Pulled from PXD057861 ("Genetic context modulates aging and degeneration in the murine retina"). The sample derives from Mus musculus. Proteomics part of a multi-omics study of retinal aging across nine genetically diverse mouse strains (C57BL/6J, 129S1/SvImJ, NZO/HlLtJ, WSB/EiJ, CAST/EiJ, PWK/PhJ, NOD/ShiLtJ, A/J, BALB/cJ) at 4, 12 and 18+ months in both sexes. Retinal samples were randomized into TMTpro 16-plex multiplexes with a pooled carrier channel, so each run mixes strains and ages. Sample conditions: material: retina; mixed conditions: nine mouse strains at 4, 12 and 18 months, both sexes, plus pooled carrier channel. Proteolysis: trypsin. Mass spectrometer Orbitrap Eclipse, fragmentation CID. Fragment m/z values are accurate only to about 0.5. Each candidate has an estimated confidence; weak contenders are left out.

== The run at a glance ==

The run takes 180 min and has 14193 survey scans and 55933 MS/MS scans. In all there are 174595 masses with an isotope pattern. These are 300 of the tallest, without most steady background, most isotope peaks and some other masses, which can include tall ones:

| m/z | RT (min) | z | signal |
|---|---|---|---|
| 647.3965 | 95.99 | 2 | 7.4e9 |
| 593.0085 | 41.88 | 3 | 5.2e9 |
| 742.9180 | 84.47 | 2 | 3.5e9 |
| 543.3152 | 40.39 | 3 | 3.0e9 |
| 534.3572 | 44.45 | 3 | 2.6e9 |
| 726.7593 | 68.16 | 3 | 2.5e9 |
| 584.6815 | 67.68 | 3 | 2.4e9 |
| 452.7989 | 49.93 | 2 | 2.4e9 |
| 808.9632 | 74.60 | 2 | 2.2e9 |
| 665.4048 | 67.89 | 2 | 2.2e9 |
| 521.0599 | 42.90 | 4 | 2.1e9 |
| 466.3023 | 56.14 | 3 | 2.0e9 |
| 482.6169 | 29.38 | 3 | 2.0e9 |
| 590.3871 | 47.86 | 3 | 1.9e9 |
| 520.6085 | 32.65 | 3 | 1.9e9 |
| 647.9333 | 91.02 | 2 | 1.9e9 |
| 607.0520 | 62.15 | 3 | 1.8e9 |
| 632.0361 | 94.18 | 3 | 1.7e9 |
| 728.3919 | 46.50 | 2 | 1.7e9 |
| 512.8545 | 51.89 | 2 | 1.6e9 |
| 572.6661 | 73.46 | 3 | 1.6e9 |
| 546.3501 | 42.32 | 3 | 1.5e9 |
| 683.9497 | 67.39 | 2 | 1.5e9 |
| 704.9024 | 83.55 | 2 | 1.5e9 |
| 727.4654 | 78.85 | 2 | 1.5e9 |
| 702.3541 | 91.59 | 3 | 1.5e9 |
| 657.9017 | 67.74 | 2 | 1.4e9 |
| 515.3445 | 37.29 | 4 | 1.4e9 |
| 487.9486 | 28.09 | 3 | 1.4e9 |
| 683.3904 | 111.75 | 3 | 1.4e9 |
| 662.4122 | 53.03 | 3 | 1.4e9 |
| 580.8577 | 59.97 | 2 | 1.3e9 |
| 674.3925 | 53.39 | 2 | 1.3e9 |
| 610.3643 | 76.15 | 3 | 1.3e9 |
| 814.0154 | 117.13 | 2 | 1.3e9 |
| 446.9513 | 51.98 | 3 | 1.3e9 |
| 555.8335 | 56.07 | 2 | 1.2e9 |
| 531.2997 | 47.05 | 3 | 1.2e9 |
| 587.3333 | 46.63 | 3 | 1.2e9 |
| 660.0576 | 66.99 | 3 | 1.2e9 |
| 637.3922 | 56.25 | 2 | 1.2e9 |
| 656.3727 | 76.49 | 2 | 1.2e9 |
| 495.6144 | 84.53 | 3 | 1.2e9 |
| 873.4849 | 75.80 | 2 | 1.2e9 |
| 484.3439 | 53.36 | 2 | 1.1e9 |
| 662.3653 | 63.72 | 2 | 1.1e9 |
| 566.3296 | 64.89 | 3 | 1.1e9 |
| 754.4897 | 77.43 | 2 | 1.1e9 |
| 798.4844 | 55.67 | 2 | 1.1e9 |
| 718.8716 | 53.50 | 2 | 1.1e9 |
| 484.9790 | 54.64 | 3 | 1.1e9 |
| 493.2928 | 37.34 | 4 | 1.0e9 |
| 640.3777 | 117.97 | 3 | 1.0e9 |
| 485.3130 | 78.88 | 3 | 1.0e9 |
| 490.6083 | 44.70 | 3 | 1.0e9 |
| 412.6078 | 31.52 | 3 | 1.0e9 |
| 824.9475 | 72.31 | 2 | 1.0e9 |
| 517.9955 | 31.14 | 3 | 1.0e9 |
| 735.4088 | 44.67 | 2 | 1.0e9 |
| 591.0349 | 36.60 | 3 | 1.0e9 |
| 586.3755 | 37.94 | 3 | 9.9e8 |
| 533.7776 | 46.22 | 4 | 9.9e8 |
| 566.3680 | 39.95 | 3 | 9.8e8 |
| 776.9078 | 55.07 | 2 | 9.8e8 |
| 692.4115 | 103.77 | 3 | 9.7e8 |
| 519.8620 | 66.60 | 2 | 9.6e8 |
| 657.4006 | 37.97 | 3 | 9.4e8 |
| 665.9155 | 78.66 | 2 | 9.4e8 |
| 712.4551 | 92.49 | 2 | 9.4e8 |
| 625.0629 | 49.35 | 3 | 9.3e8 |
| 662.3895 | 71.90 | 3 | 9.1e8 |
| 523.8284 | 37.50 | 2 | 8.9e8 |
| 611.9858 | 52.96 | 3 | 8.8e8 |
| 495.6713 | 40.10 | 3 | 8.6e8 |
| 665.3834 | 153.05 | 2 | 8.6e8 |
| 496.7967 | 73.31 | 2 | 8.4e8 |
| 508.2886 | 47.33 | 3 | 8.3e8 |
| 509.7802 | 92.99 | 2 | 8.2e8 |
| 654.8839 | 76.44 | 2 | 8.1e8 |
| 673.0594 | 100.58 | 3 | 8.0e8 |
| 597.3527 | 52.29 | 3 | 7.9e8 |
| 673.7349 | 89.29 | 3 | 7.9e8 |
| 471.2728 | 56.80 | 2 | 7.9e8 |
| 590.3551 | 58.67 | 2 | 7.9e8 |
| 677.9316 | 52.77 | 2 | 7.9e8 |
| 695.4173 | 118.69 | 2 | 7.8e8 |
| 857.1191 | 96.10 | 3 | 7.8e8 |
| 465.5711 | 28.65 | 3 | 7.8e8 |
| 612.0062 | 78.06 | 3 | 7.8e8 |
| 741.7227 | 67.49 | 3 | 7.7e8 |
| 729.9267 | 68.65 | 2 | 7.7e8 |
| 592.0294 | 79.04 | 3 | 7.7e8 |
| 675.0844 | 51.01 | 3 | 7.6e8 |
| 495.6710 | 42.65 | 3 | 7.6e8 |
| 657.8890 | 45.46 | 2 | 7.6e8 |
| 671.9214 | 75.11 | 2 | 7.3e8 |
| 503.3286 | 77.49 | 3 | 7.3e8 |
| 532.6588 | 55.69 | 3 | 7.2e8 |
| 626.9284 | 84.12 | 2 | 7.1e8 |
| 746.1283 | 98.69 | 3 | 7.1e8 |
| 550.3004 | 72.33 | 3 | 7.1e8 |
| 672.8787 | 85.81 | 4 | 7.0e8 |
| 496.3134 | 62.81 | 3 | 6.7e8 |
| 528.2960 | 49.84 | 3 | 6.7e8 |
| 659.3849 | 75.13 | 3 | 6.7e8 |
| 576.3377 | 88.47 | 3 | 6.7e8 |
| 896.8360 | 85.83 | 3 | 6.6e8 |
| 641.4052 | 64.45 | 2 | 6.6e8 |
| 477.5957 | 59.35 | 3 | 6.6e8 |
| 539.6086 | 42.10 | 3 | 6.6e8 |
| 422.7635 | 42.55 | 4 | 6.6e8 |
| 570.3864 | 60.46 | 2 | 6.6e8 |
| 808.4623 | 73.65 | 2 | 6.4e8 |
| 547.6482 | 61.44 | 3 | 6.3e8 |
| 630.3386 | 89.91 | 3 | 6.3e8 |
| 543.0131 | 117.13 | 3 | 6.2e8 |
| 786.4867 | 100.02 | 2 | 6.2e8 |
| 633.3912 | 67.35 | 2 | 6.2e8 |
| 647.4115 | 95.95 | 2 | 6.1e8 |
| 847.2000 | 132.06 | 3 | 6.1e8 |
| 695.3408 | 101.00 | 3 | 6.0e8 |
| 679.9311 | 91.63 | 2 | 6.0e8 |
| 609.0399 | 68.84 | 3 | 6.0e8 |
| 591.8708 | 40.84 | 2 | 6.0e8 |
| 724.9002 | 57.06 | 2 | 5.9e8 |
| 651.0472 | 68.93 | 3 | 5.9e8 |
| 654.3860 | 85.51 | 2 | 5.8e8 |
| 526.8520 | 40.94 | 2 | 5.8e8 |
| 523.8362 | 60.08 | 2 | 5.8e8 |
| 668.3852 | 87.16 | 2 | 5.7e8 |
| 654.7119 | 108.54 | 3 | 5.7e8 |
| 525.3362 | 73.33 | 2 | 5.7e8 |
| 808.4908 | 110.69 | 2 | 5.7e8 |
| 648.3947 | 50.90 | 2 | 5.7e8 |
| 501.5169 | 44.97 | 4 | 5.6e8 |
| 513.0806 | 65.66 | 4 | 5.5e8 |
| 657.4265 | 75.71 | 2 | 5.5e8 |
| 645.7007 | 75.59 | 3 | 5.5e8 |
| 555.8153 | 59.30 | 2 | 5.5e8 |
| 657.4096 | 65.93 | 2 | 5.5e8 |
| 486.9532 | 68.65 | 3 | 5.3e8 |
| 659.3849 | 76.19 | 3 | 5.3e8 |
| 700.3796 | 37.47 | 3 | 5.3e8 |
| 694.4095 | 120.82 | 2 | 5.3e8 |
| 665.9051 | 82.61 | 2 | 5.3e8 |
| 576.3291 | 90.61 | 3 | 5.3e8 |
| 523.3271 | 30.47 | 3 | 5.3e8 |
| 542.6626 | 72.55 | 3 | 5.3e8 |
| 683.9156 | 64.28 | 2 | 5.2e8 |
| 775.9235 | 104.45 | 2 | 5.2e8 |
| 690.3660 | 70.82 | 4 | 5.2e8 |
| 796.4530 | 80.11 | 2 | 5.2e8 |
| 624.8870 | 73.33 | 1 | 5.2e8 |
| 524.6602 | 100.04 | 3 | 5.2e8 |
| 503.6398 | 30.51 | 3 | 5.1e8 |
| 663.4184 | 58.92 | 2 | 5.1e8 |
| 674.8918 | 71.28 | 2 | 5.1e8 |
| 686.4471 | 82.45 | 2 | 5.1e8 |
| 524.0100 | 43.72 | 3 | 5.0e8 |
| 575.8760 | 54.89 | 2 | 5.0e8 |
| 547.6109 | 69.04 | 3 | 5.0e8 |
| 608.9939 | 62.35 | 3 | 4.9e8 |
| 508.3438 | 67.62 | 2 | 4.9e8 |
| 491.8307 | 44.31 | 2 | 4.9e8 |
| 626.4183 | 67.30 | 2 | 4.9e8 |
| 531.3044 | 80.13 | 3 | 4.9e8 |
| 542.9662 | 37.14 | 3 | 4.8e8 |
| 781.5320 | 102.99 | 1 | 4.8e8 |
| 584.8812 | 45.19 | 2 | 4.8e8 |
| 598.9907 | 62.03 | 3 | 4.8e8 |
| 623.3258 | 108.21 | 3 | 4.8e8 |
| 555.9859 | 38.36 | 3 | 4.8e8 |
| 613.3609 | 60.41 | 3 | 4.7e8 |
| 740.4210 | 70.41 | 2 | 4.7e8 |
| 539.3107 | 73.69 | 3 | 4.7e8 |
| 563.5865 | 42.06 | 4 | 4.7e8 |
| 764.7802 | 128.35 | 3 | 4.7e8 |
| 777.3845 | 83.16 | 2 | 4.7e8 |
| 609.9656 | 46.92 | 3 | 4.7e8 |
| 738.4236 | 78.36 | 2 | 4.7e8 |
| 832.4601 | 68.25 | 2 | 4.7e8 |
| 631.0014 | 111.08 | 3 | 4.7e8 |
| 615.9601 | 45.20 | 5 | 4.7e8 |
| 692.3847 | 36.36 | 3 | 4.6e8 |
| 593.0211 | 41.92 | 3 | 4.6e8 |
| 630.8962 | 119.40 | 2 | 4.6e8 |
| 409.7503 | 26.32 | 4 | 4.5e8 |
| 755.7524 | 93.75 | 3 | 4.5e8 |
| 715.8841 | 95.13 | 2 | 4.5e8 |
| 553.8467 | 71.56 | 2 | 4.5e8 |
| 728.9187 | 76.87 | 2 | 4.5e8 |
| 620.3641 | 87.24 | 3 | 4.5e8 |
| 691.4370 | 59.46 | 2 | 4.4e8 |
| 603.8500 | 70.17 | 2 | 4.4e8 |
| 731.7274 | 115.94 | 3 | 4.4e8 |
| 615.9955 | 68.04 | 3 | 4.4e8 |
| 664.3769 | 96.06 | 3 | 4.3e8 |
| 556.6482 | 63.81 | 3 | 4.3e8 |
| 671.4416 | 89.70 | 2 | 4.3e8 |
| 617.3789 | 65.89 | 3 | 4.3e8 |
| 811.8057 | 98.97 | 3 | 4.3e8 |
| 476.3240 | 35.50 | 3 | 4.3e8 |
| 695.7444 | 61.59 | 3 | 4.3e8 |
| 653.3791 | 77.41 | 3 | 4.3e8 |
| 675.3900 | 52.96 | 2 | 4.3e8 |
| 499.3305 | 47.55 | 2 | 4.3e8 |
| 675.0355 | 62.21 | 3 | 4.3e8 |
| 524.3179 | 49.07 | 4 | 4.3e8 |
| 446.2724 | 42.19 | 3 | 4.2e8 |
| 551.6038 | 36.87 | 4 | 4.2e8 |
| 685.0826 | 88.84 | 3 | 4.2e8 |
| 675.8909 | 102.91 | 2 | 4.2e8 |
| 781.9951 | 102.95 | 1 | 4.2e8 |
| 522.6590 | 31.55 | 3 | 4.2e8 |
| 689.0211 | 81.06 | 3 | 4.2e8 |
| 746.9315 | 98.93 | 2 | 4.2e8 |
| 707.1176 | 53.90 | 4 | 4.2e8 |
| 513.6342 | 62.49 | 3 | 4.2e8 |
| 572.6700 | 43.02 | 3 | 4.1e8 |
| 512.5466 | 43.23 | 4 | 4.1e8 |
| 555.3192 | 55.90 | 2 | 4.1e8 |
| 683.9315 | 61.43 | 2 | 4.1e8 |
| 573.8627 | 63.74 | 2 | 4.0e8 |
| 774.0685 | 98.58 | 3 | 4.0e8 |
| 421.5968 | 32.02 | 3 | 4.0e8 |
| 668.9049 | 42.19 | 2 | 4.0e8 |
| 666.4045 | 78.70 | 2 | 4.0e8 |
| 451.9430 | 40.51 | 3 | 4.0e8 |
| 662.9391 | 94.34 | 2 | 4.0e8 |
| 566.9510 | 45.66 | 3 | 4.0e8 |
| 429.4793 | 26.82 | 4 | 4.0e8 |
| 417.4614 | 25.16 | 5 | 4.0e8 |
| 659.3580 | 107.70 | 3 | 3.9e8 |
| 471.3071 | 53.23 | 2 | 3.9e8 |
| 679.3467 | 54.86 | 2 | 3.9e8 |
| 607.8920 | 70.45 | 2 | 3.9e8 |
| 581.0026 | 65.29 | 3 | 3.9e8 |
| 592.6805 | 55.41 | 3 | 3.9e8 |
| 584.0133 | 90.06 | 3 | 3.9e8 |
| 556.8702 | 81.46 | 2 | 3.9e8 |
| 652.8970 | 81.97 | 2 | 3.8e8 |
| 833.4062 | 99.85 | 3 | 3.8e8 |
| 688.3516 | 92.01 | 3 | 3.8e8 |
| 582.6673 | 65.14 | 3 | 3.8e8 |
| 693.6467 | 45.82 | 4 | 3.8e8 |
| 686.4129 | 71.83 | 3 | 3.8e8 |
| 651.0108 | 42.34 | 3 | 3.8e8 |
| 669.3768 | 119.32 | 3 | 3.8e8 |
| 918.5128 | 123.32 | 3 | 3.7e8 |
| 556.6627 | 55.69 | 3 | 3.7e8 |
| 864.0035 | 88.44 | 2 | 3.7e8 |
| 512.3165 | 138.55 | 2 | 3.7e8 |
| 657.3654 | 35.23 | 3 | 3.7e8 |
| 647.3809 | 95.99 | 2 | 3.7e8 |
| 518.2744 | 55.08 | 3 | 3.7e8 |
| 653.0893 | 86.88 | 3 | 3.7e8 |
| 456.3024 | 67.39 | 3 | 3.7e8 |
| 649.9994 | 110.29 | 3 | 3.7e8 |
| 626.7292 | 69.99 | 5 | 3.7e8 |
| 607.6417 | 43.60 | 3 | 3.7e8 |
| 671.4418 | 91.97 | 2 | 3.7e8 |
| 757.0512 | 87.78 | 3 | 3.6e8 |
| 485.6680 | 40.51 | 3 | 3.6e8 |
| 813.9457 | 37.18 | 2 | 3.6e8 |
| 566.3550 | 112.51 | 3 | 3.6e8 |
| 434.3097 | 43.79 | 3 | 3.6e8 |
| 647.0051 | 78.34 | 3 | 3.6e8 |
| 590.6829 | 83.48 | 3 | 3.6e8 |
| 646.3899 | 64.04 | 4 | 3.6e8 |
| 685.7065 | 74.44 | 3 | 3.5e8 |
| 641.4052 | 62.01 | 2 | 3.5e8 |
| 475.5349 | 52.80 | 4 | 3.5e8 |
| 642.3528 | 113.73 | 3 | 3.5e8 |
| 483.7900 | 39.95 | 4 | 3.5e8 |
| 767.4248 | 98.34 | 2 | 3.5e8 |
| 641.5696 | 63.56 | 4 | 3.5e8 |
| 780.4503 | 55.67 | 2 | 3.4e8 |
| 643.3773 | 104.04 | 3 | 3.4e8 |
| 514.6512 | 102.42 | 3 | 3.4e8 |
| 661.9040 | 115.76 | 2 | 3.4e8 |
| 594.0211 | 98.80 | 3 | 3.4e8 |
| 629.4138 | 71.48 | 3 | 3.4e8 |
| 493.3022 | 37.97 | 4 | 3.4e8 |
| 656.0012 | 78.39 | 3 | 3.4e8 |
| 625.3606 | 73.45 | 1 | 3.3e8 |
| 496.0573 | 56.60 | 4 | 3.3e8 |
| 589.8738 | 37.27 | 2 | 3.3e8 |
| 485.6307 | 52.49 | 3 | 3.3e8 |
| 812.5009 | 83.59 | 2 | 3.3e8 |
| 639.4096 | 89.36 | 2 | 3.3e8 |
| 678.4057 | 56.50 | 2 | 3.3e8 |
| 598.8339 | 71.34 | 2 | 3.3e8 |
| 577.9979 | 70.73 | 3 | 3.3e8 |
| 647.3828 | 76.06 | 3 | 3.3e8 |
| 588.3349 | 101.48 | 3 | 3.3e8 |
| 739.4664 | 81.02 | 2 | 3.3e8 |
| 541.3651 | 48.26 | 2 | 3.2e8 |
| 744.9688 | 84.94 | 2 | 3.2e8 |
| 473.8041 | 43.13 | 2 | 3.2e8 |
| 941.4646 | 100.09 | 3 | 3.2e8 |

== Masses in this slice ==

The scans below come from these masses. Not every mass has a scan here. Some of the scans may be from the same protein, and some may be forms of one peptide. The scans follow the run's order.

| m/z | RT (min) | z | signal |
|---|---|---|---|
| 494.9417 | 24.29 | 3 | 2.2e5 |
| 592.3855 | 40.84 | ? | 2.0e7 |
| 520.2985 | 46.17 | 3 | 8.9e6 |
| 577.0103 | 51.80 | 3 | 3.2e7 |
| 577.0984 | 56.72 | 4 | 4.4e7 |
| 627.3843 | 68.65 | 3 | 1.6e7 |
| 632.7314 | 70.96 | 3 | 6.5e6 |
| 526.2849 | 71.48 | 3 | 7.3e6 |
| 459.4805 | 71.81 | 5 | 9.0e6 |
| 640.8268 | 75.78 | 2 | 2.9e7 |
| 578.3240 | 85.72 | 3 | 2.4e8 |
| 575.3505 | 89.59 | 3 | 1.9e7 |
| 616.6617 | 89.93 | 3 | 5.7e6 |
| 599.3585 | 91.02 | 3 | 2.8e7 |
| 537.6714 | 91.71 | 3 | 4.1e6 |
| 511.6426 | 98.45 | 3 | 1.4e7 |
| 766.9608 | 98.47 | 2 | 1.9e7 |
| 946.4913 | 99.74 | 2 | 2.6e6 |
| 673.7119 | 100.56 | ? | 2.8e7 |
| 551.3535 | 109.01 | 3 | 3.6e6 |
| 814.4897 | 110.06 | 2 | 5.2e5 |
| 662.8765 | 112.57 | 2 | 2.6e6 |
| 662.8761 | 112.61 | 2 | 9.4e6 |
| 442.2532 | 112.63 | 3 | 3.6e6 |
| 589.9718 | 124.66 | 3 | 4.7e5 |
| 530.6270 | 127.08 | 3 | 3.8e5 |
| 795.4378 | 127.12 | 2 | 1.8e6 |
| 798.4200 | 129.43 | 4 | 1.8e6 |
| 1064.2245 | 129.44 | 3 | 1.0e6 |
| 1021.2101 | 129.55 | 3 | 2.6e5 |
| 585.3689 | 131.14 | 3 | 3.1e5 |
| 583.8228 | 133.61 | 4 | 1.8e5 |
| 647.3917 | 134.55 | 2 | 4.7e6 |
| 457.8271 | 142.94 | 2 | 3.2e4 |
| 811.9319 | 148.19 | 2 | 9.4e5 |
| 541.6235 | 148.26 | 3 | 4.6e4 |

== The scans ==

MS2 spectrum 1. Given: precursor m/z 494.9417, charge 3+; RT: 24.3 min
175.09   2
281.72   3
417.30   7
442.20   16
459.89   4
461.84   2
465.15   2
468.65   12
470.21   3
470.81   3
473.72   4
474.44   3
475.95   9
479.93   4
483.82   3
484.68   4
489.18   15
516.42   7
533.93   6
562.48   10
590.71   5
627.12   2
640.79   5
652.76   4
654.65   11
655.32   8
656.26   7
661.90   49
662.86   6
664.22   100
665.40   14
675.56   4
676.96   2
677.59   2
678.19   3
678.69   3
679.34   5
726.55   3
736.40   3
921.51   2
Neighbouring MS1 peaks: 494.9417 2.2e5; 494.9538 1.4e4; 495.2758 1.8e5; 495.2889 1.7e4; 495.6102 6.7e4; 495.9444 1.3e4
Labelled peaks: 175.09 -> y_1, 281.72 -> b_2^2, 417.30 -> y_4, 489.18 -> parent-H2O^3, 516.42 -> y_5, 533.93 -> b_7^2, 562.48 -> b_2 or b_8^2, 654.65 -> b_10^2, 679.34 -> y_6, 736.40 -> y_7, 921.51 -> y_9
Top candidate: (tmtpro)-SR(me)GQGYVGGQR
Assignment confidence: very likely, 85%
Other candidates: none

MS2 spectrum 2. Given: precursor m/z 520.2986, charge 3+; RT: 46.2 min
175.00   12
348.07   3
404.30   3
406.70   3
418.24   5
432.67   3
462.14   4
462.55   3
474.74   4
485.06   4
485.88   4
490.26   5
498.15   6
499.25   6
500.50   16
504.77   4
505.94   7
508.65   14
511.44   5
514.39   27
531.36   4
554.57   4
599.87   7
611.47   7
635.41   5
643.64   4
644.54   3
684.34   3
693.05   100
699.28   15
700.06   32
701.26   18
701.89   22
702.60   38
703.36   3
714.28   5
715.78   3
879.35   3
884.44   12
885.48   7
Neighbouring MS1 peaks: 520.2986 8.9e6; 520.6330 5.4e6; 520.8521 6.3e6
Labelled peaks: 175.00 -> y_1, 474.74 -> b_5^2, 498.15 -> y_4, 514.39 -> parent-H2O^3, 531.36 -> b_6^2, 599.87 -> b_7^2, 635.41 -> b_8^2, 693.05 -> b_9^2
Top candidate: (tmtpro)-RLC(cam)TILHADR
Assignment confidence: near certain, 99%
Other candidates: none

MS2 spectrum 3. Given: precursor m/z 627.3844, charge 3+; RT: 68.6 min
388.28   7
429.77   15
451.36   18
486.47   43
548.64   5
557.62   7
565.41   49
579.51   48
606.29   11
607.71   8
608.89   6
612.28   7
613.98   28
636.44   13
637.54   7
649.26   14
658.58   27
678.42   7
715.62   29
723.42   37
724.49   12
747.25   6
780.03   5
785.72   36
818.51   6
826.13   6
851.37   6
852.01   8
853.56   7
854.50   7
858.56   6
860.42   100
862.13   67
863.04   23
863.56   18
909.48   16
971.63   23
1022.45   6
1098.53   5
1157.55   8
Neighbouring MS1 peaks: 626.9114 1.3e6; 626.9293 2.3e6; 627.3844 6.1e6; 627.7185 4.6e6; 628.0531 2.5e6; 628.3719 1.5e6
Labelled peaks: 429.77 -> b_5^2, 451.36 -> y_1, 486.47 -> b_6^2, 565.41 -> y_2, 579.51 -> b_7^2, 613.98 -> b_8-H2O^2, 636.44 -> y_3, 637.54 -> y_3 iso1, 658.58 -> b_9^2, 715.62 -> b_10^2, 723.42 -> y_4, 724.49 -> y_4 iso1, 858.56 -> b_5, 909.48 -> y_5, 971.63 -> b_6, 1022.45 -> y_6
Top candidate: (tmtpro)-RGQVLLWSANK(tmtpro)
Assignment confidence: near certain, 99%
Other candidates: none

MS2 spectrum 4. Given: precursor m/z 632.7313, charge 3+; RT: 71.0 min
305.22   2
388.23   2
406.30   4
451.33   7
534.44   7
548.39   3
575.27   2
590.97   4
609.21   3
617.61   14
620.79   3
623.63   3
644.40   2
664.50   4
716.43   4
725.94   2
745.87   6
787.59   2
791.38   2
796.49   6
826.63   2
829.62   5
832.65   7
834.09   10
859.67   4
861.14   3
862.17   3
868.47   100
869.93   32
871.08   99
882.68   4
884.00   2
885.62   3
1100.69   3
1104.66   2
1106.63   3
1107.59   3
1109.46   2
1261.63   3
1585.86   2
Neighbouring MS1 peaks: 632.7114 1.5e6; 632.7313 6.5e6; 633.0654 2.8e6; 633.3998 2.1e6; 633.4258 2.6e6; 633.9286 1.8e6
Labelled peaks: 406.30 -> b_1, 451.33 -> y_1, 534.44 -> y_4^2, 590.97 -> y_5^2, 617.61 -> y_3-H2O, 664.50 -> y_6^2, 716.43 -> b_3, 745.87 -> y_7^2, 829.62 -> b_4
Top candidate: (tmtpro)-TYFLK(tmtpro)PSK(tmtpro)
Assignment confidence: very likely, 90%
Other candidates: none

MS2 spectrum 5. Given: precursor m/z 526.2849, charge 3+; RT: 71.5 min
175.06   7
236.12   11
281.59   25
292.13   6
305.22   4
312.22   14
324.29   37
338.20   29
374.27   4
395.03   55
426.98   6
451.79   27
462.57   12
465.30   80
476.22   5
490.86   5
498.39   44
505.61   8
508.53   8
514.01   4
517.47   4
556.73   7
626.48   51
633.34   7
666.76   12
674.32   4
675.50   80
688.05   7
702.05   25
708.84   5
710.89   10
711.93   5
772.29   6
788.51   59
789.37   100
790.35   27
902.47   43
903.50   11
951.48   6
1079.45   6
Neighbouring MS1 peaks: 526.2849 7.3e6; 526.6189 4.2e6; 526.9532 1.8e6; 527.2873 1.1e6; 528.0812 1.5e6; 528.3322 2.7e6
Labelled peaks: 175.06 -> y_1, 312.22 -> y_2, 338.20 -> b_3^2, 395.03 -> b_4^2, 451.79 -> y_6^2, 465.30 -> b_1, 476.22 -> b_5^2, 498.39 -> y_3, 508.53 -> y_7^2, 556.73 -> y_8^2, 626.48 -> y_4, 633.34 -> b_7^2, 675.50 -> b_3, 702.05 -> b_8^2, 788.51 -> b_4, 789.37 -> y_5, 790.35 -> y_5 iso1, 902.47 -> y_6, 903.50 -> y_6 iso1, 951.48 -> b_5
Top candidate: (tmtpro)-C(cam)PLLYQWHR
Assignment confidence: near certain, 99%
Other candidates: none

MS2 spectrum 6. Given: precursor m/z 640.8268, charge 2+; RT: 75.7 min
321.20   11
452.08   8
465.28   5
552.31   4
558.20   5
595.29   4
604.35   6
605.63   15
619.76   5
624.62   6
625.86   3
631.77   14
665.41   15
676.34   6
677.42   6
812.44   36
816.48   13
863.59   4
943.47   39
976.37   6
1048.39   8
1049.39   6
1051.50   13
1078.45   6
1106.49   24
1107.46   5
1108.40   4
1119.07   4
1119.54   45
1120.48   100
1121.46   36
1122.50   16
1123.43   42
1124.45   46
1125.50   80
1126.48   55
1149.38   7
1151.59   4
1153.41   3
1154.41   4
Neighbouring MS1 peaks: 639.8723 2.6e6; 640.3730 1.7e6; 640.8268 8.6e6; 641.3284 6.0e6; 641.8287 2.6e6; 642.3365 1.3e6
Labelled peaks: 321.20 -> y_2-NH3, 465.28 -> b_1, 552.31 -> b_2, 631.77 -> parent-H2O^2, 665.41 -> b_3, 812.44 -> b_4, 816.48 -> y_6, 943.47 -> b_5, 1078.45 -> a_6, 1106.49 -> b_6, 1107.46 -> b_6 iso1
Top candidate: (tmtpro)-C(cam)SLFMYR
Assignment confidence: near certain, 99%
Other candidates: none

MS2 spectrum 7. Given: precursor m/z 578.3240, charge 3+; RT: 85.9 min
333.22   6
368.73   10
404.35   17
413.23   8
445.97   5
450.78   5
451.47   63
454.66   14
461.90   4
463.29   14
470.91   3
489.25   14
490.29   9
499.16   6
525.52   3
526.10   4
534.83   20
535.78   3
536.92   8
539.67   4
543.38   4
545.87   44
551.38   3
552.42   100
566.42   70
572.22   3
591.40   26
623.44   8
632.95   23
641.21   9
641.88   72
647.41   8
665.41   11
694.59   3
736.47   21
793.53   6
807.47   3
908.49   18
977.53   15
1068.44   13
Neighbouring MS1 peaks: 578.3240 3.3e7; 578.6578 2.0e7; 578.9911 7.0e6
Labelled peaks: 333.22 -> y_3^2, 368.73 -> b_4^2, 413.23 -> y_4^2, 445.97 -> b_6-H2O^2, 451.47 -> y_1, 454.66 -> b_6^2, 461.90 -> y_5-H2O^2, 470.91 -> y_5^2, 499.16 -> y_6^2, 534.83 -> b_7^2, 552.42 -> y_2, 566.42 -> b_2, 591.40 -> b_8^2, 623.44 -> b_3, 641.21 -> y_9^2, 647.41 -> y_3-H2O, 665.41 -> y_3, 736.47 -> b_4, 793.53 -> b_5, 807.47 -> y_4-H2O, 908.49 -> b_6, 1068.44 -> b_7
Top candidate: (tmtpro)-FNGLGDC(cam)LTK(tmtpro)
Assignment confidence: near certain, 99%
Other candidates: none

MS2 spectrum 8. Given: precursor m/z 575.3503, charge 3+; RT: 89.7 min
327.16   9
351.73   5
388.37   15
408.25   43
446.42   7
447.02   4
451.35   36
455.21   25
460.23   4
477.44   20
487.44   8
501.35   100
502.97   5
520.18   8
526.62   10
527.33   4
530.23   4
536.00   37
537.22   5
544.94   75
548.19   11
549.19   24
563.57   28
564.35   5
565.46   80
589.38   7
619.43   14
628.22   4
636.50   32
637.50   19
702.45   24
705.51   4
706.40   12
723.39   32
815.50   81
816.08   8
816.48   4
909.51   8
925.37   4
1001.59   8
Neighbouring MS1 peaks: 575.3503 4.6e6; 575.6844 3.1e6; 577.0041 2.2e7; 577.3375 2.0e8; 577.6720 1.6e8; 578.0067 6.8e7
Against scan 3, this peptide measures about 156.10 Da lighter. Shared peaks include scan 3's y_1, y_2, y_3, y_4 and y_5. Shifted by that mass, divided by the ion's charge: that scan's b_5 to 702.45 (b_4 here), b_6 to 815.50 (b_5 here), b_6^2 to 408.25 (b_5^2 here), b_7^2 to 501.35 (b_6^2 here).
Labelled peaks: 408.25 -> b_5^2, 446.42 -> y_5-H2O^2, 451.35 -> y_1, 455.21 -> y_5^2, 501.35 -> b_6^2, 502.97 -> y_6-H2O^2, 536.00 -> b_7-H2O^2, 544.94 -> b_7^2, 565.46 -> y_2, 589.38 -> b_3, 619.43 -> y_3-NH3, 636.50 -> y_3, 702.45 -> b_4, 705.51 -> y_4-H2O, 706.40 -> y_4-NH3, 723.39 -> y_4, 815.50 -> b_5, 909.51 -> y_5, 1001.59 -> b_6
Top candidate: (tmtpro)-GQVLLWSANK(tmtpro)
Assignment confidence: near certain, 99%
Other candidates: none

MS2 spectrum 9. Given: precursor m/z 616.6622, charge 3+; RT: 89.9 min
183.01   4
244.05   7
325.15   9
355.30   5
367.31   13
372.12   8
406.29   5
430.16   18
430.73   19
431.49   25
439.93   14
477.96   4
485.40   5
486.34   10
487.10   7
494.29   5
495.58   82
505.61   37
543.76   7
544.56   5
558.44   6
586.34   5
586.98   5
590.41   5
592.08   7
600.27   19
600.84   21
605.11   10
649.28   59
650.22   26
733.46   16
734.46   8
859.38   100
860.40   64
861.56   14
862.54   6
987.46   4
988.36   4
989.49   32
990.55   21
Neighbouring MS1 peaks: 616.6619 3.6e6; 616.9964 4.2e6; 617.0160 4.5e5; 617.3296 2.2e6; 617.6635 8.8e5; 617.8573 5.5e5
Labelled peaks: 325.15 -> y_5^2, 367.31 -> b_4^2, 406.29 -> b_1, 430.16 -> y_7^2, 431.49 -> b_5^2, 485.40 -> y_8-H2O^2, 486.34 -> b_6-H2O^2, 494.29 -> y_8^2, 495.58 -> b_6^2, 543.76 -> b_7^2, 558.44 -> y_9^2, 590.41 -> a_3, 600.84 -> b_8^2, 649.28 -> y_5, 650.22 -> y_5 iso1, 733.46 -> b_4, 734.46 -> b_4 iso1, 859.38 -> y_7, 860.40 -> y_7 iso1, 987.46 -> y_8, 989.49 -> b_6, 990.55 -> b_6 iso1
Top candidate: (tmtpro)-TVLDQQPIPMMDR
Assignment confidence: near certain, 99%
Other candidates: none

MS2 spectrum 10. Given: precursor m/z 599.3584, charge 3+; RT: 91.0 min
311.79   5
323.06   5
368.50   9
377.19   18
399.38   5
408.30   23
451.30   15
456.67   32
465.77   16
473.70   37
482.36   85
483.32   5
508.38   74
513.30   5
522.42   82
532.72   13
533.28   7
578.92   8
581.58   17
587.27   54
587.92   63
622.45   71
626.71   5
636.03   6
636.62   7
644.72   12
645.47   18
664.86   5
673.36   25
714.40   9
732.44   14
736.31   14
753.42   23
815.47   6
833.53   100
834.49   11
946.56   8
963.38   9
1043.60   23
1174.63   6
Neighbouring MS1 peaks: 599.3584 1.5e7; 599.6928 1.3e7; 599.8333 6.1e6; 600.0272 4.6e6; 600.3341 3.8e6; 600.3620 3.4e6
Labelled peaks: 311.79 -> y_3^2, 377.19 -> y_4^2, 408.30 -> b_5-H2O^2, 451.30 -> y_1, 456.67 -> b_6-H2O^2, 465.77 -> b_6^2, 482.36 -> y_6^2, 508.38 -> y_2, 513.30 -> b_7-H2O^2, 522.42 -> b_7^2, 532.72 -> y_7^2, 578.92 -> b_8-H2O^2, 587.92 -> b_8^2, 622.45 -> y_3, 636.03 -> b_9-H2O^2, 644.72 -> b_9^2, 645.47 -> b_3, 673.36 -> b_10^2, 714.40 -> b_4-H2O, 732.44 -> b_4, 753.42 -> y_4, 815.47 -> b_5-H2O, 833.53 -> b_5, 834.49 -> b_5 iso1, 946.56 -> y_6-NH3, 1043.60 -> b_7, 1174.63 -> b_8
Top candidate: (tmtpro)-NILSTPIMNGK(tmtpro)
Assignment confidence: near certain, 99%
Other candidates: none

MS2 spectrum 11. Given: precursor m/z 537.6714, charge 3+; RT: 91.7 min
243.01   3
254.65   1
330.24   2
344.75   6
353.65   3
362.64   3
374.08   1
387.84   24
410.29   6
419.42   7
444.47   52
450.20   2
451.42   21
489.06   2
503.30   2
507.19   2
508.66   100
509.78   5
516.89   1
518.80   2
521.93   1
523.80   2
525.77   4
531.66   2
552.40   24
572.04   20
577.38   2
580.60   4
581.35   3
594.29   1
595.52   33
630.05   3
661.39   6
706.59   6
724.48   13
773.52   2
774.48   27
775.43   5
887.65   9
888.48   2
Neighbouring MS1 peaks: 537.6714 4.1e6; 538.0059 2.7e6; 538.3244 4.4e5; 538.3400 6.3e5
Labelled peaks: 387.84 -> b_5^2, 410.29 -> y_5-H2O^2, 419.42 -> y_5^2, 444.47 -> b_6^2, 451.42 -> y_1, 508.66 -> y_2 or b_7^2, 552.40 -> b_8^2, 572.04 -> b_9-H2O^2, 577.38 -> y_3-H2O, 595.52 -> y_3, 661.39 -> b_4, 706.59 -> y_4-H2O, 724.48 -> y_4, 774.48 -> b_5, 775.43 -> b_5 iso1, 887.65 -> b_6, 888.48 -> b_6 iso1
Top candidate: (tmtpro)-VVSAIIESGK(tmtpro)
Assignment confidence: near certain, 99%
Other candidates: none

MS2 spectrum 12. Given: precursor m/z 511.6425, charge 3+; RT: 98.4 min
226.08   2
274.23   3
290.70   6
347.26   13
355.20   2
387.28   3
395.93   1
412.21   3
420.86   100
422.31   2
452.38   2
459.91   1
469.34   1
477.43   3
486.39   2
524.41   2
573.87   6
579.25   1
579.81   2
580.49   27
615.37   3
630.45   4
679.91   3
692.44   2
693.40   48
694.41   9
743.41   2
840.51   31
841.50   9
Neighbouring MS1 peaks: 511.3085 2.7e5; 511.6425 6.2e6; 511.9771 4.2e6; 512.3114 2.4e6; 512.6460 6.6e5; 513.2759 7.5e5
Labelled peaks: 274.23 -> y_2, 290.70 -> b_2^2, 347.26 -> b_3^2, 387.28 -> y_3, 420.86 -> y_7^2, 477.43 -> y_8^2, 486.39 -> y_4, 524.41 -> b_6^2, 573.87 -> b_7^2, 580.49 -> b_2, 615.37 -> y_5, 630.45 -> b_8^2, 679.91 -> b_9^2, 693.40 -> b_3, 694.41 -> b_3 iso1, 743.41 -> y_6, 840.51 -> y_7, 841.50 -> y_7 iso1
Top candidate: (tmtpro)-FQIPQEVLVR
Assignment confidence: near certain, 99%
Other candidates: none

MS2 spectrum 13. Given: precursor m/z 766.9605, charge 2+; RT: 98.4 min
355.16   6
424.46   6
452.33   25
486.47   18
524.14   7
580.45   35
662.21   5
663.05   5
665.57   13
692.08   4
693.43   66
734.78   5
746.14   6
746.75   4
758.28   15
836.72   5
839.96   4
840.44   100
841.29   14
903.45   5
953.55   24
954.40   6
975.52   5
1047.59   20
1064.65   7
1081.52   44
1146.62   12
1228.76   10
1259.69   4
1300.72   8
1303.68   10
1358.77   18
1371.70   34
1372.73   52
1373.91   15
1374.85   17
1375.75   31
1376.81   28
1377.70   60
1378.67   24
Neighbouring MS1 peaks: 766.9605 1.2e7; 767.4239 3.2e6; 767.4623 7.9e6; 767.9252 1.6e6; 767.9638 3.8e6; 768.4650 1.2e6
Same neutral mass as scan 12, in a different charge state and at about the same time. Shared peaks include scan 12's b_2, b_3, y_4 and y_7.
Labelled peaks: 452.33 -> b_1, 486.47 -> y_4, 580.45 -> b_2, 665.57 -> a_3, 693.43 -> b_3, 758.28 -> parent-H2O^2, 840.44 -> y_7, 841.29 -> y_7 iso1, 953.55 -> y_8, 954.40 -> y_8 iso1, 1047.59 -> b_6, 1064.65 -> y_9-NH3, 1081.52 -> y_9, 1146.62 -> b_7, 1259.69 -> b_8, 1358.77 -> b_9
Top candidate: (tmtpro)-FQIPQEVLVR
Assignment confidence: near certain, 99%
Other candidates: none

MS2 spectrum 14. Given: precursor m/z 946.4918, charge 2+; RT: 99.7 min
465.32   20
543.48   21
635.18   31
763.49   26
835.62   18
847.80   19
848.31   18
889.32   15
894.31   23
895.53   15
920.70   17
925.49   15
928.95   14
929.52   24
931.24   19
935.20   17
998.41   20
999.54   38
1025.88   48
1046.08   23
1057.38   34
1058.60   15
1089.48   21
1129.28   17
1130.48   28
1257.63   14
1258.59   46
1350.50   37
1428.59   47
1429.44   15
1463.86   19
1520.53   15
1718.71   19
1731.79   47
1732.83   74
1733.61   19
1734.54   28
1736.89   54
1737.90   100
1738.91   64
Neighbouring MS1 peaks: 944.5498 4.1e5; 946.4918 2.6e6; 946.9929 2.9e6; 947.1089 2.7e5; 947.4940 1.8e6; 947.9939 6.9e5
Labelled peaks: 465.32 -> b_1, 543.48 -> y_5, 635.18 -> b_3, 763.49 -> b_4, 835.62 -> y_7, 894.31 -> b_5, 998.41 -> y_8, 1057.38 -> b_6, 1129.28 -> y_9, 1257.63 -> y_10
Top candidate: (tmtpro)-C(cam)GIQMYYELGVVR
Assignment confidence: very likely, 90%
Other candidates: none

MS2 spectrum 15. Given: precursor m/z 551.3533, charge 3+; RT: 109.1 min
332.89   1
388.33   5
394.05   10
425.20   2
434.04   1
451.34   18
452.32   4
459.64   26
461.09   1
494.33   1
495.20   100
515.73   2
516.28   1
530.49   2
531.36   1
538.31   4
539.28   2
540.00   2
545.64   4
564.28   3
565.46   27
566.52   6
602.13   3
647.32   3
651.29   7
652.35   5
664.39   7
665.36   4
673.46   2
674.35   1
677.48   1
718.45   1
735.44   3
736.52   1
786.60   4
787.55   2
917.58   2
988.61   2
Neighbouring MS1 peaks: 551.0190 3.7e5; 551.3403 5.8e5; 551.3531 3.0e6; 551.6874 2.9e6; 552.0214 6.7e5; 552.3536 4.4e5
Labelled peaks: 394.05 -> b_5^2, 451.34 -> y_1, 452.32 -> y_1 iso1, 459.64 -> b_6^2, 495.20 -> b_7^2, 540.00 -> y_7^2, 565.46 -> y_2, 566.52 -> y_2 iso1, 647.32 -> y_3-NH3, 664.39 -> y_3, 665.36 -> y_3 iso1, 673.46 -> b_4, 674.35 -> b_4 iso1, 735.44 -> y_4, 736.52 -> y_4 iso1, 786.60 -> b_5, 787.55 -> b_5 iso1, 917.58 -> b_6, 988.61 -> b_7
Top candidate: (tmtpro)-VVAVIMAVNK(tmtpro)
Assignment confidence: near certain, 99%
Other candidates: none

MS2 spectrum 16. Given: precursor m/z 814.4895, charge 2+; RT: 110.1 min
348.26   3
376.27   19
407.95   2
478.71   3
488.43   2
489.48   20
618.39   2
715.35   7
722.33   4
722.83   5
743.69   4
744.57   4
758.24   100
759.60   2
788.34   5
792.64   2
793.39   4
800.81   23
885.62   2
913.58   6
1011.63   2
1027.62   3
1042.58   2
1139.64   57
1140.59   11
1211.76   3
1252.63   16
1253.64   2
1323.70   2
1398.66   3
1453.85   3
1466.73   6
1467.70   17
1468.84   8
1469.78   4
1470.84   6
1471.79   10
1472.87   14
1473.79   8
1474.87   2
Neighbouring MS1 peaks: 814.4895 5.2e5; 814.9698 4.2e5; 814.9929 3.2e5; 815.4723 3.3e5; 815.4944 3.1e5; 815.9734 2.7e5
Labelled peaks: 348.26 -> a_1, 376.27 -> b_1, 407.95 -> y_8^2, 488.43 -> y_4, 489.48 -> b_2, 715.35 -> b_4, 885.62 -> b_6, 913.58 -> y_9, 1027.62 -> b_8, 1042.58 -> y_10, 1139.64 -> y_11, 1211.76 -> b_10, 1252.63 -> y_12, 1253.64 -> y_12 iso1, 1453.85 -> b_12
Top candidate: (tmtpro)-ALPEVAAALAIER
Assignment confidence: near certain, 99%
Other candidates: none

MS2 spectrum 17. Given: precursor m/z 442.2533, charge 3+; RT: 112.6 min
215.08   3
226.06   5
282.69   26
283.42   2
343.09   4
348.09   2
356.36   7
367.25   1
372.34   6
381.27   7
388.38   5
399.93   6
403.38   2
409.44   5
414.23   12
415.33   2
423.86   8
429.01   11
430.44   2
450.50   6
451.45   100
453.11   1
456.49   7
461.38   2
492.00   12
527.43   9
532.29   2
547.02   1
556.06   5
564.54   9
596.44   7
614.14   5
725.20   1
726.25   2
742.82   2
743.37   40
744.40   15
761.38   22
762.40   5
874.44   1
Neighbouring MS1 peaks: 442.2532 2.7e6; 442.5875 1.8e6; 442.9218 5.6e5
Labelled peaks: 215.08 -> b_2, 282.69 -> y_2^2, 343.09 -> b_3, 356.36 -> y_3^2, 372.34 -> b_7-H2O^2, 381.27 -> b_7^2, 399.93 -> y_4^2, 414.23 -> b_4, 415.33 -> b_4 iso1, 429.01 -> b_8-H2O^2, 451.45 -> y_1, 456.49 -> y_5^2, 492.00 -> y_6^2, 527.43 -> b_5, 556.06 -> y_7^2, 564.54 -> y_2, 743.37 -> b_7-H2O, 744.40 -> b_7-H2O iso1, 761.38 -> b_7, 762.40 -> b_7 iso1, 874.44 -> b_8
Top candidate: (ac)-GDQALSFLK(tmtpro)
Assignment confidence: near certain, 99%
Other candidates: none

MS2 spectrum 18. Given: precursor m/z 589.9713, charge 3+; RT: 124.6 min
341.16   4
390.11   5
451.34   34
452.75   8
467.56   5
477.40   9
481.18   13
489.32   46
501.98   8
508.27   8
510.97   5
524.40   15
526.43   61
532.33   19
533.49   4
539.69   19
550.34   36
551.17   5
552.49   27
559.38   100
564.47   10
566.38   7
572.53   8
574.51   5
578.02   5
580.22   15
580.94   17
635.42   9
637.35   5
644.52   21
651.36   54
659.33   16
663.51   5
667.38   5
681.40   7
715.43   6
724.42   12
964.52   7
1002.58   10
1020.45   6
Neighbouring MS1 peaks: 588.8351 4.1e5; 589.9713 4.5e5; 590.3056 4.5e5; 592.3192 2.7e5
Labelled peaks: 341.16 -> y_3^2, 451.34 -> y_1, 481.18 -> b_3, 501.98 -> y_6-H2O^2, 510.97 -> y_6^2, 550.34 -> y_7-H2O^2, 552.49 -> y_2, 559.38 -> y_7^2, 580.22 -> b_4, 635.42 -> y_9-H2O^2, 644.52 -> y_9^2, 651.36 -> b_5, 659.33 -> b_11^2, 663.51 -> y_3-H2O, 681.40 -> y_3, 715.43 -> y_10-H2O^2, 724.42 -> y_10^2, 1002.58 -> y_6-H2O
Top candidate: (ac)-MFC(cam)VAPPELETK(tmtpro)
Assignment confidence: near certain, 99%
Other candidates: none

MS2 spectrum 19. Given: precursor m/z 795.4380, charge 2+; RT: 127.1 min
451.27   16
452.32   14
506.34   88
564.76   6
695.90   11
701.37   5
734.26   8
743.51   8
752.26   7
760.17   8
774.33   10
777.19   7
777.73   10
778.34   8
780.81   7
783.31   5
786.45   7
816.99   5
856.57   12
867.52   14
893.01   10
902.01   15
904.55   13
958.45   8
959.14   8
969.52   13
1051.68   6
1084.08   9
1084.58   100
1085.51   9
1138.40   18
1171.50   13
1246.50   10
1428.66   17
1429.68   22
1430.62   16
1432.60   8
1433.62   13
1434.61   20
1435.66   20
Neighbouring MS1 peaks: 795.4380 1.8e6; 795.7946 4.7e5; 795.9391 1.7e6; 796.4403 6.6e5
Labelled peaks: 506.34 -> y_4, 734.26 -> y_6, 743.51 -> b_4, 786.45 -> parent-H2O^2, 856.57 -> b_5, 904.55 -> y_8, 969.52 -> b_6, 1051.68 -> y_9, 1084.58 -> b_7, 1085.51 -> b_7 iso1, 1138.40 -> y_10, 1171.50 -> b_8
Top candidate: (tmtpro)-FSFGLLDSPFR
Assignment confidence: near certain, 99%
Other candidates: none

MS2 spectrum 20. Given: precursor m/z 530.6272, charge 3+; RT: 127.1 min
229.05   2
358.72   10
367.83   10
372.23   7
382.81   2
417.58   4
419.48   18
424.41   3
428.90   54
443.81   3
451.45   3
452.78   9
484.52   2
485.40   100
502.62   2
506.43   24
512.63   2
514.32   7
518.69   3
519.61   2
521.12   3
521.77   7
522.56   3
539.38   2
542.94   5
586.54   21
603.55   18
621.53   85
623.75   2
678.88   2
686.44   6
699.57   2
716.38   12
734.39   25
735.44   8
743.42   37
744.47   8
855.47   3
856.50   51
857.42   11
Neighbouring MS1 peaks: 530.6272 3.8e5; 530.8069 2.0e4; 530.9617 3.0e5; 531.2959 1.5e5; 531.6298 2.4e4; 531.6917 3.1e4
The same neutral mass as scan 19, in a different charge state and at about the same time. Recurring here: scan 19's b_4, b_5, y_4 and y_6.
Labelled peaks: 358.72 -> y_6-H2O^2, 367.83 -> y_6^2, 419.48 -> y_3, 428.90 -> b_5^2, 452.78 -> y_8^2, 485.40 -> b_6^2, 506.43 -> y_4, 539.38 -> b_2, 542.94 -> b_7^2, 586.54 -> b_8^2, 621.53 -> y_5, 686.44 -> b_3, 699.57 -> b_10-H2O^2, 716.38 -> y_6-H2O, 734.39 -> y_6, 735.44 -> y_6 iso1, 743.42 -> b_4, 744.47 -> b_4 iso1, 856.50 -> b_5, 857.42 -> b_5 iso1
Top candidate: (tmtpro)-FSFGLLDSPFR
Assignment confidence: near certain, 99%
Other candidates: none

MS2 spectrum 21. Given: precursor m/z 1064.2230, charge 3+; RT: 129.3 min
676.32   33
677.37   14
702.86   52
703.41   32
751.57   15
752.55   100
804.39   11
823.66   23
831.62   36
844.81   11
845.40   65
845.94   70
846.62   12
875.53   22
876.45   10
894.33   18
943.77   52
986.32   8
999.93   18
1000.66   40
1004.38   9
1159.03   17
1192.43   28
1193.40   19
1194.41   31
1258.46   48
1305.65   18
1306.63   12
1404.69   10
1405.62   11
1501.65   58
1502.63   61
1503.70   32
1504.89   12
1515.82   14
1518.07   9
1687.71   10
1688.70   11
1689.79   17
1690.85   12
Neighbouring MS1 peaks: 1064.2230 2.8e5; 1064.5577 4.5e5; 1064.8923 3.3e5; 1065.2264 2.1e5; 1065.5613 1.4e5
Labelled peaks: 676.32 -> y_6, 677.37 -> y_6 iso1, 702.86 -> y_13^2 or b_6^2, 751.57 -> y_14^2, 752.55 -> b_7^2, 804.39 -> y_7, 844.81 -> y_15^2, 845.94 -> b_8^2, 875.53 -> y_8, 876.45 -> y_8 iso1, 894.33 -> y_16^2 or b_9^2, 943.77 -> b_10^2, 986.32 -> y_9-H2O, 999.93 -> b_11^2, 1004.38 -> y_9, 1159.03 -> b_14^2, 1192.43 -> y_11, 1193.40 -> y_11 iso1, 1194.41 -> b_15^2, 1258.46 -> b_16^2, 1305.65 -> y_12, 1404.69 -> b_6 or y_13, 1501.65 -> y_14, 1502.63 -> y_14 iso1, 1687.71 -> y_15, 1688.70 -> y_15 iso1, 1689.79 -> b_8, 1690.85 -> b_8 iso1
Top candidate: (tmtpro)-EK(tmtpro)EFFDVWPVLMGEAQPYSGPR
Assignment confidence: near certain, 99%
Other candidates: none

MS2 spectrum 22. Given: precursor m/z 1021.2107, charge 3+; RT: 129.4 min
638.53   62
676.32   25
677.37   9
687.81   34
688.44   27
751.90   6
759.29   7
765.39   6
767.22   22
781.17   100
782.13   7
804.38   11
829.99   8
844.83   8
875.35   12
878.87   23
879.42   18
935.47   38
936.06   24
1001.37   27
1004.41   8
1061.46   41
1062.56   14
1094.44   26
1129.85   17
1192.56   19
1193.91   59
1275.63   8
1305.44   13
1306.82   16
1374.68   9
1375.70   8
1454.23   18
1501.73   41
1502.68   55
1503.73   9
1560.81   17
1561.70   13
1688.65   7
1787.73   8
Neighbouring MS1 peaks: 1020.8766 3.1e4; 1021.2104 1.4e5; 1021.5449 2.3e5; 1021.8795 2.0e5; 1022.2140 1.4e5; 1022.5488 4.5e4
Relative to scan 21, this peptide measures about 129.04 Da lighter. Shared peaks include that scan's y_6, y_7, y_8, y_9, y_11, y_12, y_14 and y_15^2. Shifted by that mass, divided by the ion's charge: scan 21's b_7^2 to 687.81 (b_6^2 here), b_8 to 1560.81 (b_7 here), b_8^2 to 781.17 (b_7^2 here), b_10^2 to 878.87 (b_9^2 here), b_11^2 to 935.47 (b_10^2 here).
Labelled peaks: 638.53 -> b_5^2, 676.32 -> y_6, 677.37 -> y_6 iso1, 687.81 -> b_6^2, 781.17 -> b_7^2, 804.38 -> y_7, 844.83 -> y_15^2, 875.35 -> y_8, 878.87 -> b_9^2, 935.47 -> b_10^2, 1001.37 -> b_11^2, 1004.41 -> y_9, 1061.46 -> y_10, 1062.56 -> y_10 iso1, 1094.44 -> b_13^2, 1129.85 -> b_14^2, 1192.56 -> y_11, 1193.91 -> b_15^2, 1275.63 -> b_5, 1305.44 -> y_12, 1374.68 -> b_6, 1375.70 -> b_6 iso1, 1501.73 -> y_14, 1560.81 -> b_7, 1561.70 -> b_7 iso1
Top candidate: (tmtpro)-K(tmtpro)EFFDVWPVLMGEAQPYSGPR
Assignment confidence: near certain, 99%
Other candidates: none

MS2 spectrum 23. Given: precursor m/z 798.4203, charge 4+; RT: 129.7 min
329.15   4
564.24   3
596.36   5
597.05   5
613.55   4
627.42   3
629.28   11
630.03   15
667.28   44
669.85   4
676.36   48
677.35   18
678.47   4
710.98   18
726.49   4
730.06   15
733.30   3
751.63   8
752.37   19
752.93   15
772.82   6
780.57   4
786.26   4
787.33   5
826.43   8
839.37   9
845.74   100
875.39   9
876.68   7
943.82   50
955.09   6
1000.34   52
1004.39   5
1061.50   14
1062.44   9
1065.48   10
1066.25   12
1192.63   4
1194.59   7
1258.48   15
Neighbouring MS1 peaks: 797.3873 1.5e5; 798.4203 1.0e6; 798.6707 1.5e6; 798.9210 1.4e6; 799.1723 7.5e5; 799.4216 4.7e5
Same neutral mass as scan 21, at another charge and at about the same time. Shared peaks include that scan's b_10^2, b_11^2, b_16^2, y_6, y_8, y_9, y_11 and y_14^2.
Labelled peaks: 329.15 -> y_3, 597.05 -> y_11^2, 676.36 -> y_6, 677.35 -> y_6 iso1, 751.63 -> y_14^2, 752.37 -> b_7^2, 786.26 -> y_7-H2O, 787.33 -> y_7-NH3, 845.74 -> b_8^2, 875.39 -> y_8, 943.82 -> b_10^2, 1000.34 -> b_11^2, 1004.39 -> y_9, 1061.50 -> y_10, 1062.44 -> y_10 iso1, 1065.48 -> b_12^2, 1192.63 -> y_11, 1258.48 -> b_16^2
Top candidate: (tmtpro)-EK(tmtpro)EFFDVWPVLMGEAQPYSGPR
Assignment confidence: very likely, 90%
Other candidates: none

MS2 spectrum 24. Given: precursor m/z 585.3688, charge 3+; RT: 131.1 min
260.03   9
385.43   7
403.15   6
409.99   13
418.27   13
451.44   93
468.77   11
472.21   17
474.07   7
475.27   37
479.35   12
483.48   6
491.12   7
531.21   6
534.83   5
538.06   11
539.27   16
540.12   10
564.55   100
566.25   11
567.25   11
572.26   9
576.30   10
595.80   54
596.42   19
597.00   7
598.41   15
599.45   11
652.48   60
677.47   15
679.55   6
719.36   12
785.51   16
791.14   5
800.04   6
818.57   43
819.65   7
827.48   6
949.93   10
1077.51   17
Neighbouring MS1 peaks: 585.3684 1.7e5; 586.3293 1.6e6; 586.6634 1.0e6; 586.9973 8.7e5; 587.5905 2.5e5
Labelled peaks: 403.15 -> y_4^2, 409.99 -> b_5^2, 418.27 -> b_1, 451.44 -> y_1, 468.77 -> y_5^2, 475.27 -> b_6^2, 539.27 -> b_7^2, 564.55 -> y_2, 595.80 -> b_8^2 or y_8^2, 652.48 -> b_9^2, 677.47 -> y_3, 719.36 -> b_4, 818.57 -> b_5, 819.65 -> b_5 iso1, 1077.51 -> b_7
Top candidate: (tmtpro)-IFGPVMQILK(tmtpro)
Assignment confidence: near certain, 99%
Other candidates: none

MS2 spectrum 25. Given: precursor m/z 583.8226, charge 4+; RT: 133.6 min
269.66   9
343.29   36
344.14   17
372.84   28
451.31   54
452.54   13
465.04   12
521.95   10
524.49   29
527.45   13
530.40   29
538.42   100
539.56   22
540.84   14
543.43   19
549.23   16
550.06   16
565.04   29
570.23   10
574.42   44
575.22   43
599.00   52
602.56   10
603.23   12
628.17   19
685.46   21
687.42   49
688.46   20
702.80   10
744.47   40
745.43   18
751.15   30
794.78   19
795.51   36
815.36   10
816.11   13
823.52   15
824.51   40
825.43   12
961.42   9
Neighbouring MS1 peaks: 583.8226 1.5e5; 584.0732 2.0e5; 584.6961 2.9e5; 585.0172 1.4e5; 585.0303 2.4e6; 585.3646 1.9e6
Labelled peaks: 269.66 -> y_2^2, 343.29 -> y_3^2, 451.31 -> y_1, 538.42 -> y_2, 539.56 -> y_2 iso1, 565.04 -> b_8^2, 574.42 -> b_3, 603.23 -> y_7^2, 685.46 -> y_3, 687.42 -> b_4, 688.46 -> b_4 iso1, 744.47 -> b_5, 745.43 -> b_5 iso1, 751.15 -> b_11^2, 794.78 -> y_10^2, 823.52 -> y_11^2 or b_6-H2O, 824.51 -> b_12^2
Top candidate: (tmtpro)-IGVIGPWTC(cam)DPFFSK(tmtpro)
Assignment confidence: near certain, 99%
Other candidates: none

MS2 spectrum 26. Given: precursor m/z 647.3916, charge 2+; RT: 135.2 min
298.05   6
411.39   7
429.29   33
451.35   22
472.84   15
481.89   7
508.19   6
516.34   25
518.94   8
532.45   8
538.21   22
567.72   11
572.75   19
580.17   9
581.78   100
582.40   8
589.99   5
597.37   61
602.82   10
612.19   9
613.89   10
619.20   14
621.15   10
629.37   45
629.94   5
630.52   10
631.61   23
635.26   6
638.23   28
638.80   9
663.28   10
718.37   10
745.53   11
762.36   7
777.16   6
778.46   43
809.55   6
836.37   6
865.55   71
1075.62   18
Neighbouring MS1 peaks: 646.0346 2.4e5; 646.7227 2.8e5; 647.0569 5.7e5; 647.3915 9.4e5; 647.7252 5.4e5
Labelled peaks: 411.39 -> y_4-H2O, 429.29 -> y_4, 516.34 -> y_5, 532.45 -> b_2, 631.61 -> b_3, 638.23 -> parent-H2O^2, 663.28 -> y_6, 762.36 -> y_7, 778.46 -> b_4, 865.55 -> b_5, 1075.62 -> b_7
Top candidate: (tmtpro)-NIVFSPLSI
Assignment confidence: near certain, 99%
Other candidates: none

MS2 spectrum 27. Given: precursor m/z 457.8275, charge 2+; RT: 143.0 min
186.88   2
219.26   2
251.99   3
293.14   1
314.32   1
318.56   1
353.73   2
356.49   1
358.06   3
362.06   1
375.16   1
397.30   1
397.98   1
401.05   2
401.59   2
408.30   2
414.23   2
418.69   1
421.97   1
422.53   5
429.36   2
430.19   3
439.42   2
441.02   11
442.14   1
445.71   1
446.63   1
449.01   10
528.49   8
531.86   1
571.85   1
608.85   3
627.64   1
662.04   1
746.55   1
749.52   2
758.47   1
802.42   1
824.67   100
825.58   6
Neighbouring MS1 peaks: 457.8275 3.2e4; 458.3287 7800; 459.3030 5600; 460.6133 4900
Labelled peaks: -
Top candidate: unidentified

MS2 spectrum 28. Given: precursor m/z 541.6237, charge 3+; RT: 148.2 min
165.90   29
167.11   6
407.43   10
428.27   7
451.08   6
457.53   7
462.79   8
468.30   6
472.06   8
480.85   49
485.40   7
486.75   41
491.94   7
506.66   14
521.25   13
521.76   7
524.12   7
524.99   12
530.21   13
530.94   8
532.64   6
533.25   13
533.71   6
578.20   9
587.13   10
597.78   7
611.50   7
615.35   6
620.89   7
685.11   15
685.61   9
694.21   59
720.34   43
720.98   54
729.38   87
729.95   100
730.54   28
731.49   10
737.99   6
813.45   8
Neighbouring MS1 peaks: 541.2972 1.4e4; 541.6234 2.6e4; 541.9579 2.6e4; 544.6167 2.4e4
Labelled peaks: 165.90 -> y_1, 407.43 -> b_4^2, 468.30 -> b_1, 506.66 -> b_6^2, 615.35 -> b_2, 685.11 -> b_9-H2O^2, 694.21 -> b_9^2, 720.34 -> b_10-H2O^2, 729.38 -> b_10^2, 813.45 -> b_4
Top candidate: (tmtpro)-YFPTQALNFAF
Assignment confidence: near certain, 99%
Other candidates: none

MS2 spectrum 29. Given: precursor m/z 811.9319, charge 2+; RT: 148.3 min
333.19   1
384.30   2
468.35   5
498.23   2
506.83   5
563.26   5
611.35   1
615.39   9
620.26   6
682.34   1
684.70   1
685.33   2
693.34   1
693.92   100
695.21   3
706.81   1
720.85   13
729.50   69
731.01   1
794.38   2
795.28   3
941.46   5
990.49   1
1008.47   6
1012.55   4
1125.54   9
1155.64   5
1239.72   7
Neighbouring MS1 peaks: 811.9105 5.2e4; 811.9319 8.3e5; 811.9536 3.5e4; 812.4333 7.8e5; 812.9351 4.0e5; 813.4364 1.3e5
Labelled peaks: 384.30 -> y_3, 468.35 -> b_1, 498.23 -> y_4, 615.39 -> b_2, 941.46 -> b_5, 990.49 -> y_9-H2O, 1008.47 -> y_9, 1012.55 -> b_6, 1125.54 -> b_7, 1155.64 -> y_10, 1239.72 -> b_8
Top candidate: (tmtpro)-YFPTQALNFAF
Assignment confidence: near certain, 99%
Other candidates: none

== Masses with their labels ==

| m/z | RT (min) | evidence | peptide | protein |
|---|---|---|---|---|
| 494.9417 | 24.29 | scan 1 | (tmtpro)-SR(me)GQGYVGGQR | Hnrnpul2 |
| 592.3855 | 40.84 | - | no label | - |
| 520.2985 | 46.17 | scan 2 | (tmtpro)-RLC(cam)TILHADR | Pde6b |
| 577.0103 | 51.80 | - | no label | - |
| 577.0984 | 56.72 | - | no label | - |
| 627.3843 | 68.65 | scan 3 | (tmtpro)-RGQVLLWSANK(tmtpro) | Pde6b |
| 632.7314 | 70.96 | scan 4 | (tmtpro)-TYFLK(tmtpro)PSK(tmtpro) | Nipsnap3b |
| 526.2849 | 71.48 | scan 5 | (tmtpro)-C(cam)PLLYQWHR | Lancl2 |
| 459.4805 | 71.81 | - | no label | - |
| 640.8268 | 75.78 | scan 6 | (tmtpro)-C(cam)SLFMYR | Pde6b |
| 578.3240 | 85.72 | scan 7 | (tmtpro)-FNGLGDC(cam)LTK(tmtpro) | Slc25a4 |
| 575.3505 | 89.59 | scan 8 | (tmtpro)-GQVLLWSANK(tmtpro) | Pde6b |
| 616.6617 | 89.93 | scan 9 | (tmtpro)-TVLDQQPIPMMDR | Pde6b |
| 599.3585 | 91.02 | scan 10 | (tmtpro)-NILSTPIMNGK(tmtpro) | Pde6b |
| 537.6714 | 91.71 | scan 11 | (tmtpro)-VVSAIIESGK(tmtpro) | Lancl2 |
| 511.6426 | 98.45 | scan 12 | (tmtpro)-FQIPQEVLVR | Pde6b |
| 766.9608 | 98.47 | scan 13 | (tmtpro)-FQIPQEVLVR | Pde6b |
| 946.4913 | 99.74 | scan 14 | (tmtpro)-C(cam)GIQMYYELGVVR | Pde6b |
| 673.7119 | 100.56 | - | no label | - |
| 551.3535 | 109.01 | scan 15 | (tmtpro)-VVAVIMAVNK(tmtpro) | Pde6b |
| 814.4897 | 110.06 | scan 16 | (tmtpro)-ALPEVAAALAIER | Gucy2f |
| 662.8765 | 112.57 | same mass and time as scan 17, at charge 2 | (ac)-GDQALSFLK(tmtpro) | Slc25a4 |
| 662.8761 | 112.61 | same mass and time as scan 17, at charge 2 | (ac)-GDQALSFLK(tmtpro) | Slc25a4 |
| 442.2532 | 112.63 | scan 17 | (ac)-GDQALSFLK(tmtpro) | Slc25a4 |
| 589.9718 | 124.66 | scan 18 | (ac)-MFC(cam)VAPPELETK(tmtpro) | Prpsap2 |
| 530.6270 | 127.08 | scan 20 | (tmtpro)-FSFGLLDSPFR | Smchd1 |
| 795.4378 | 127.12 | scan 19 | (tmtpro)-FSFGLLDSPFR | Smchd1 |
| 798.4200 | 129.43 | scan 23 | (tmtpro)-EK(tmtpro)EFFDVWPVLMGEAQPYSGPR | Pde6b |
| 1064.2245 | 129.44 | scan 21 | (tmtpro)-EK(tmtpro)EFFDVWPVLMGEAQPYSGPR | Pde6b |
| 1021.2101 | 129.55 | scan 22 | (tmtpro)-K(tmtpro)EFFDVWPVLMGEAQPYSGPR | Pde6b |
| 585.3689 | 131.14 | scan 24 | (tmtpro)-IFGPVMQILK(tmtpro) | Aldh2 |
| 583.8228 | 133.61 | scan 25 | (tmtpro)-IGVIGPWTC(cam)DPFFSK(tmtpro) | Gucy2f |
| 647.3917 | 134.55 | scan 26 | (tmtpro)-NIVFSPLSI | Serpina3k (or a close relative) |
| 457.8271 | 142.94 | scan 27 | no label | - |
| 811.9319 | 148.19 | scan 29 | (tmtpro)-YFPTQALNFAF | Slc25a4 (or a close relative) |
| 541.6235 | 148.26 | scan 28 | (tmtpro)-YFPTQALNFAF | Slc25a4 (or a close relative) |

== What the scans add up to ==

- Scans 2, 3, 6, 8, 9, 10, 12, 13, 14, 15, 21, 22 and 23: 11 peptides of Rod cGMP-specific 3',5'-cyclic phosphodiesterase subunit beta (Pde6b, P23440). These scans cover residues 82-98, 174-184, 186-195, 235-245, 283-304, 519-531, 533-542 and 749-761 of its 856 residues.
- Scans 5 and 11: 2 peptides of LanC-like protein 2 (Lancl2, Q9JJK2). These scans cover residues 227-236 and 248-256 of its 450 residues.
- Scans 7, 17, 28 and 29: 3 peptides of ADP/ATP translocase 1 (Slc25a4, P48962). These scans cover residues 2-10, 81-91 and 154-163 of its 298 residues. 1 of the peptides could also come from a close relative.
- Scans 16 and 25: 2 peptides of Retinal guanylyl cyclase 2 (Gucy2f, Q5SDA5). These scans cover residues 55-82 of its 1108 residues.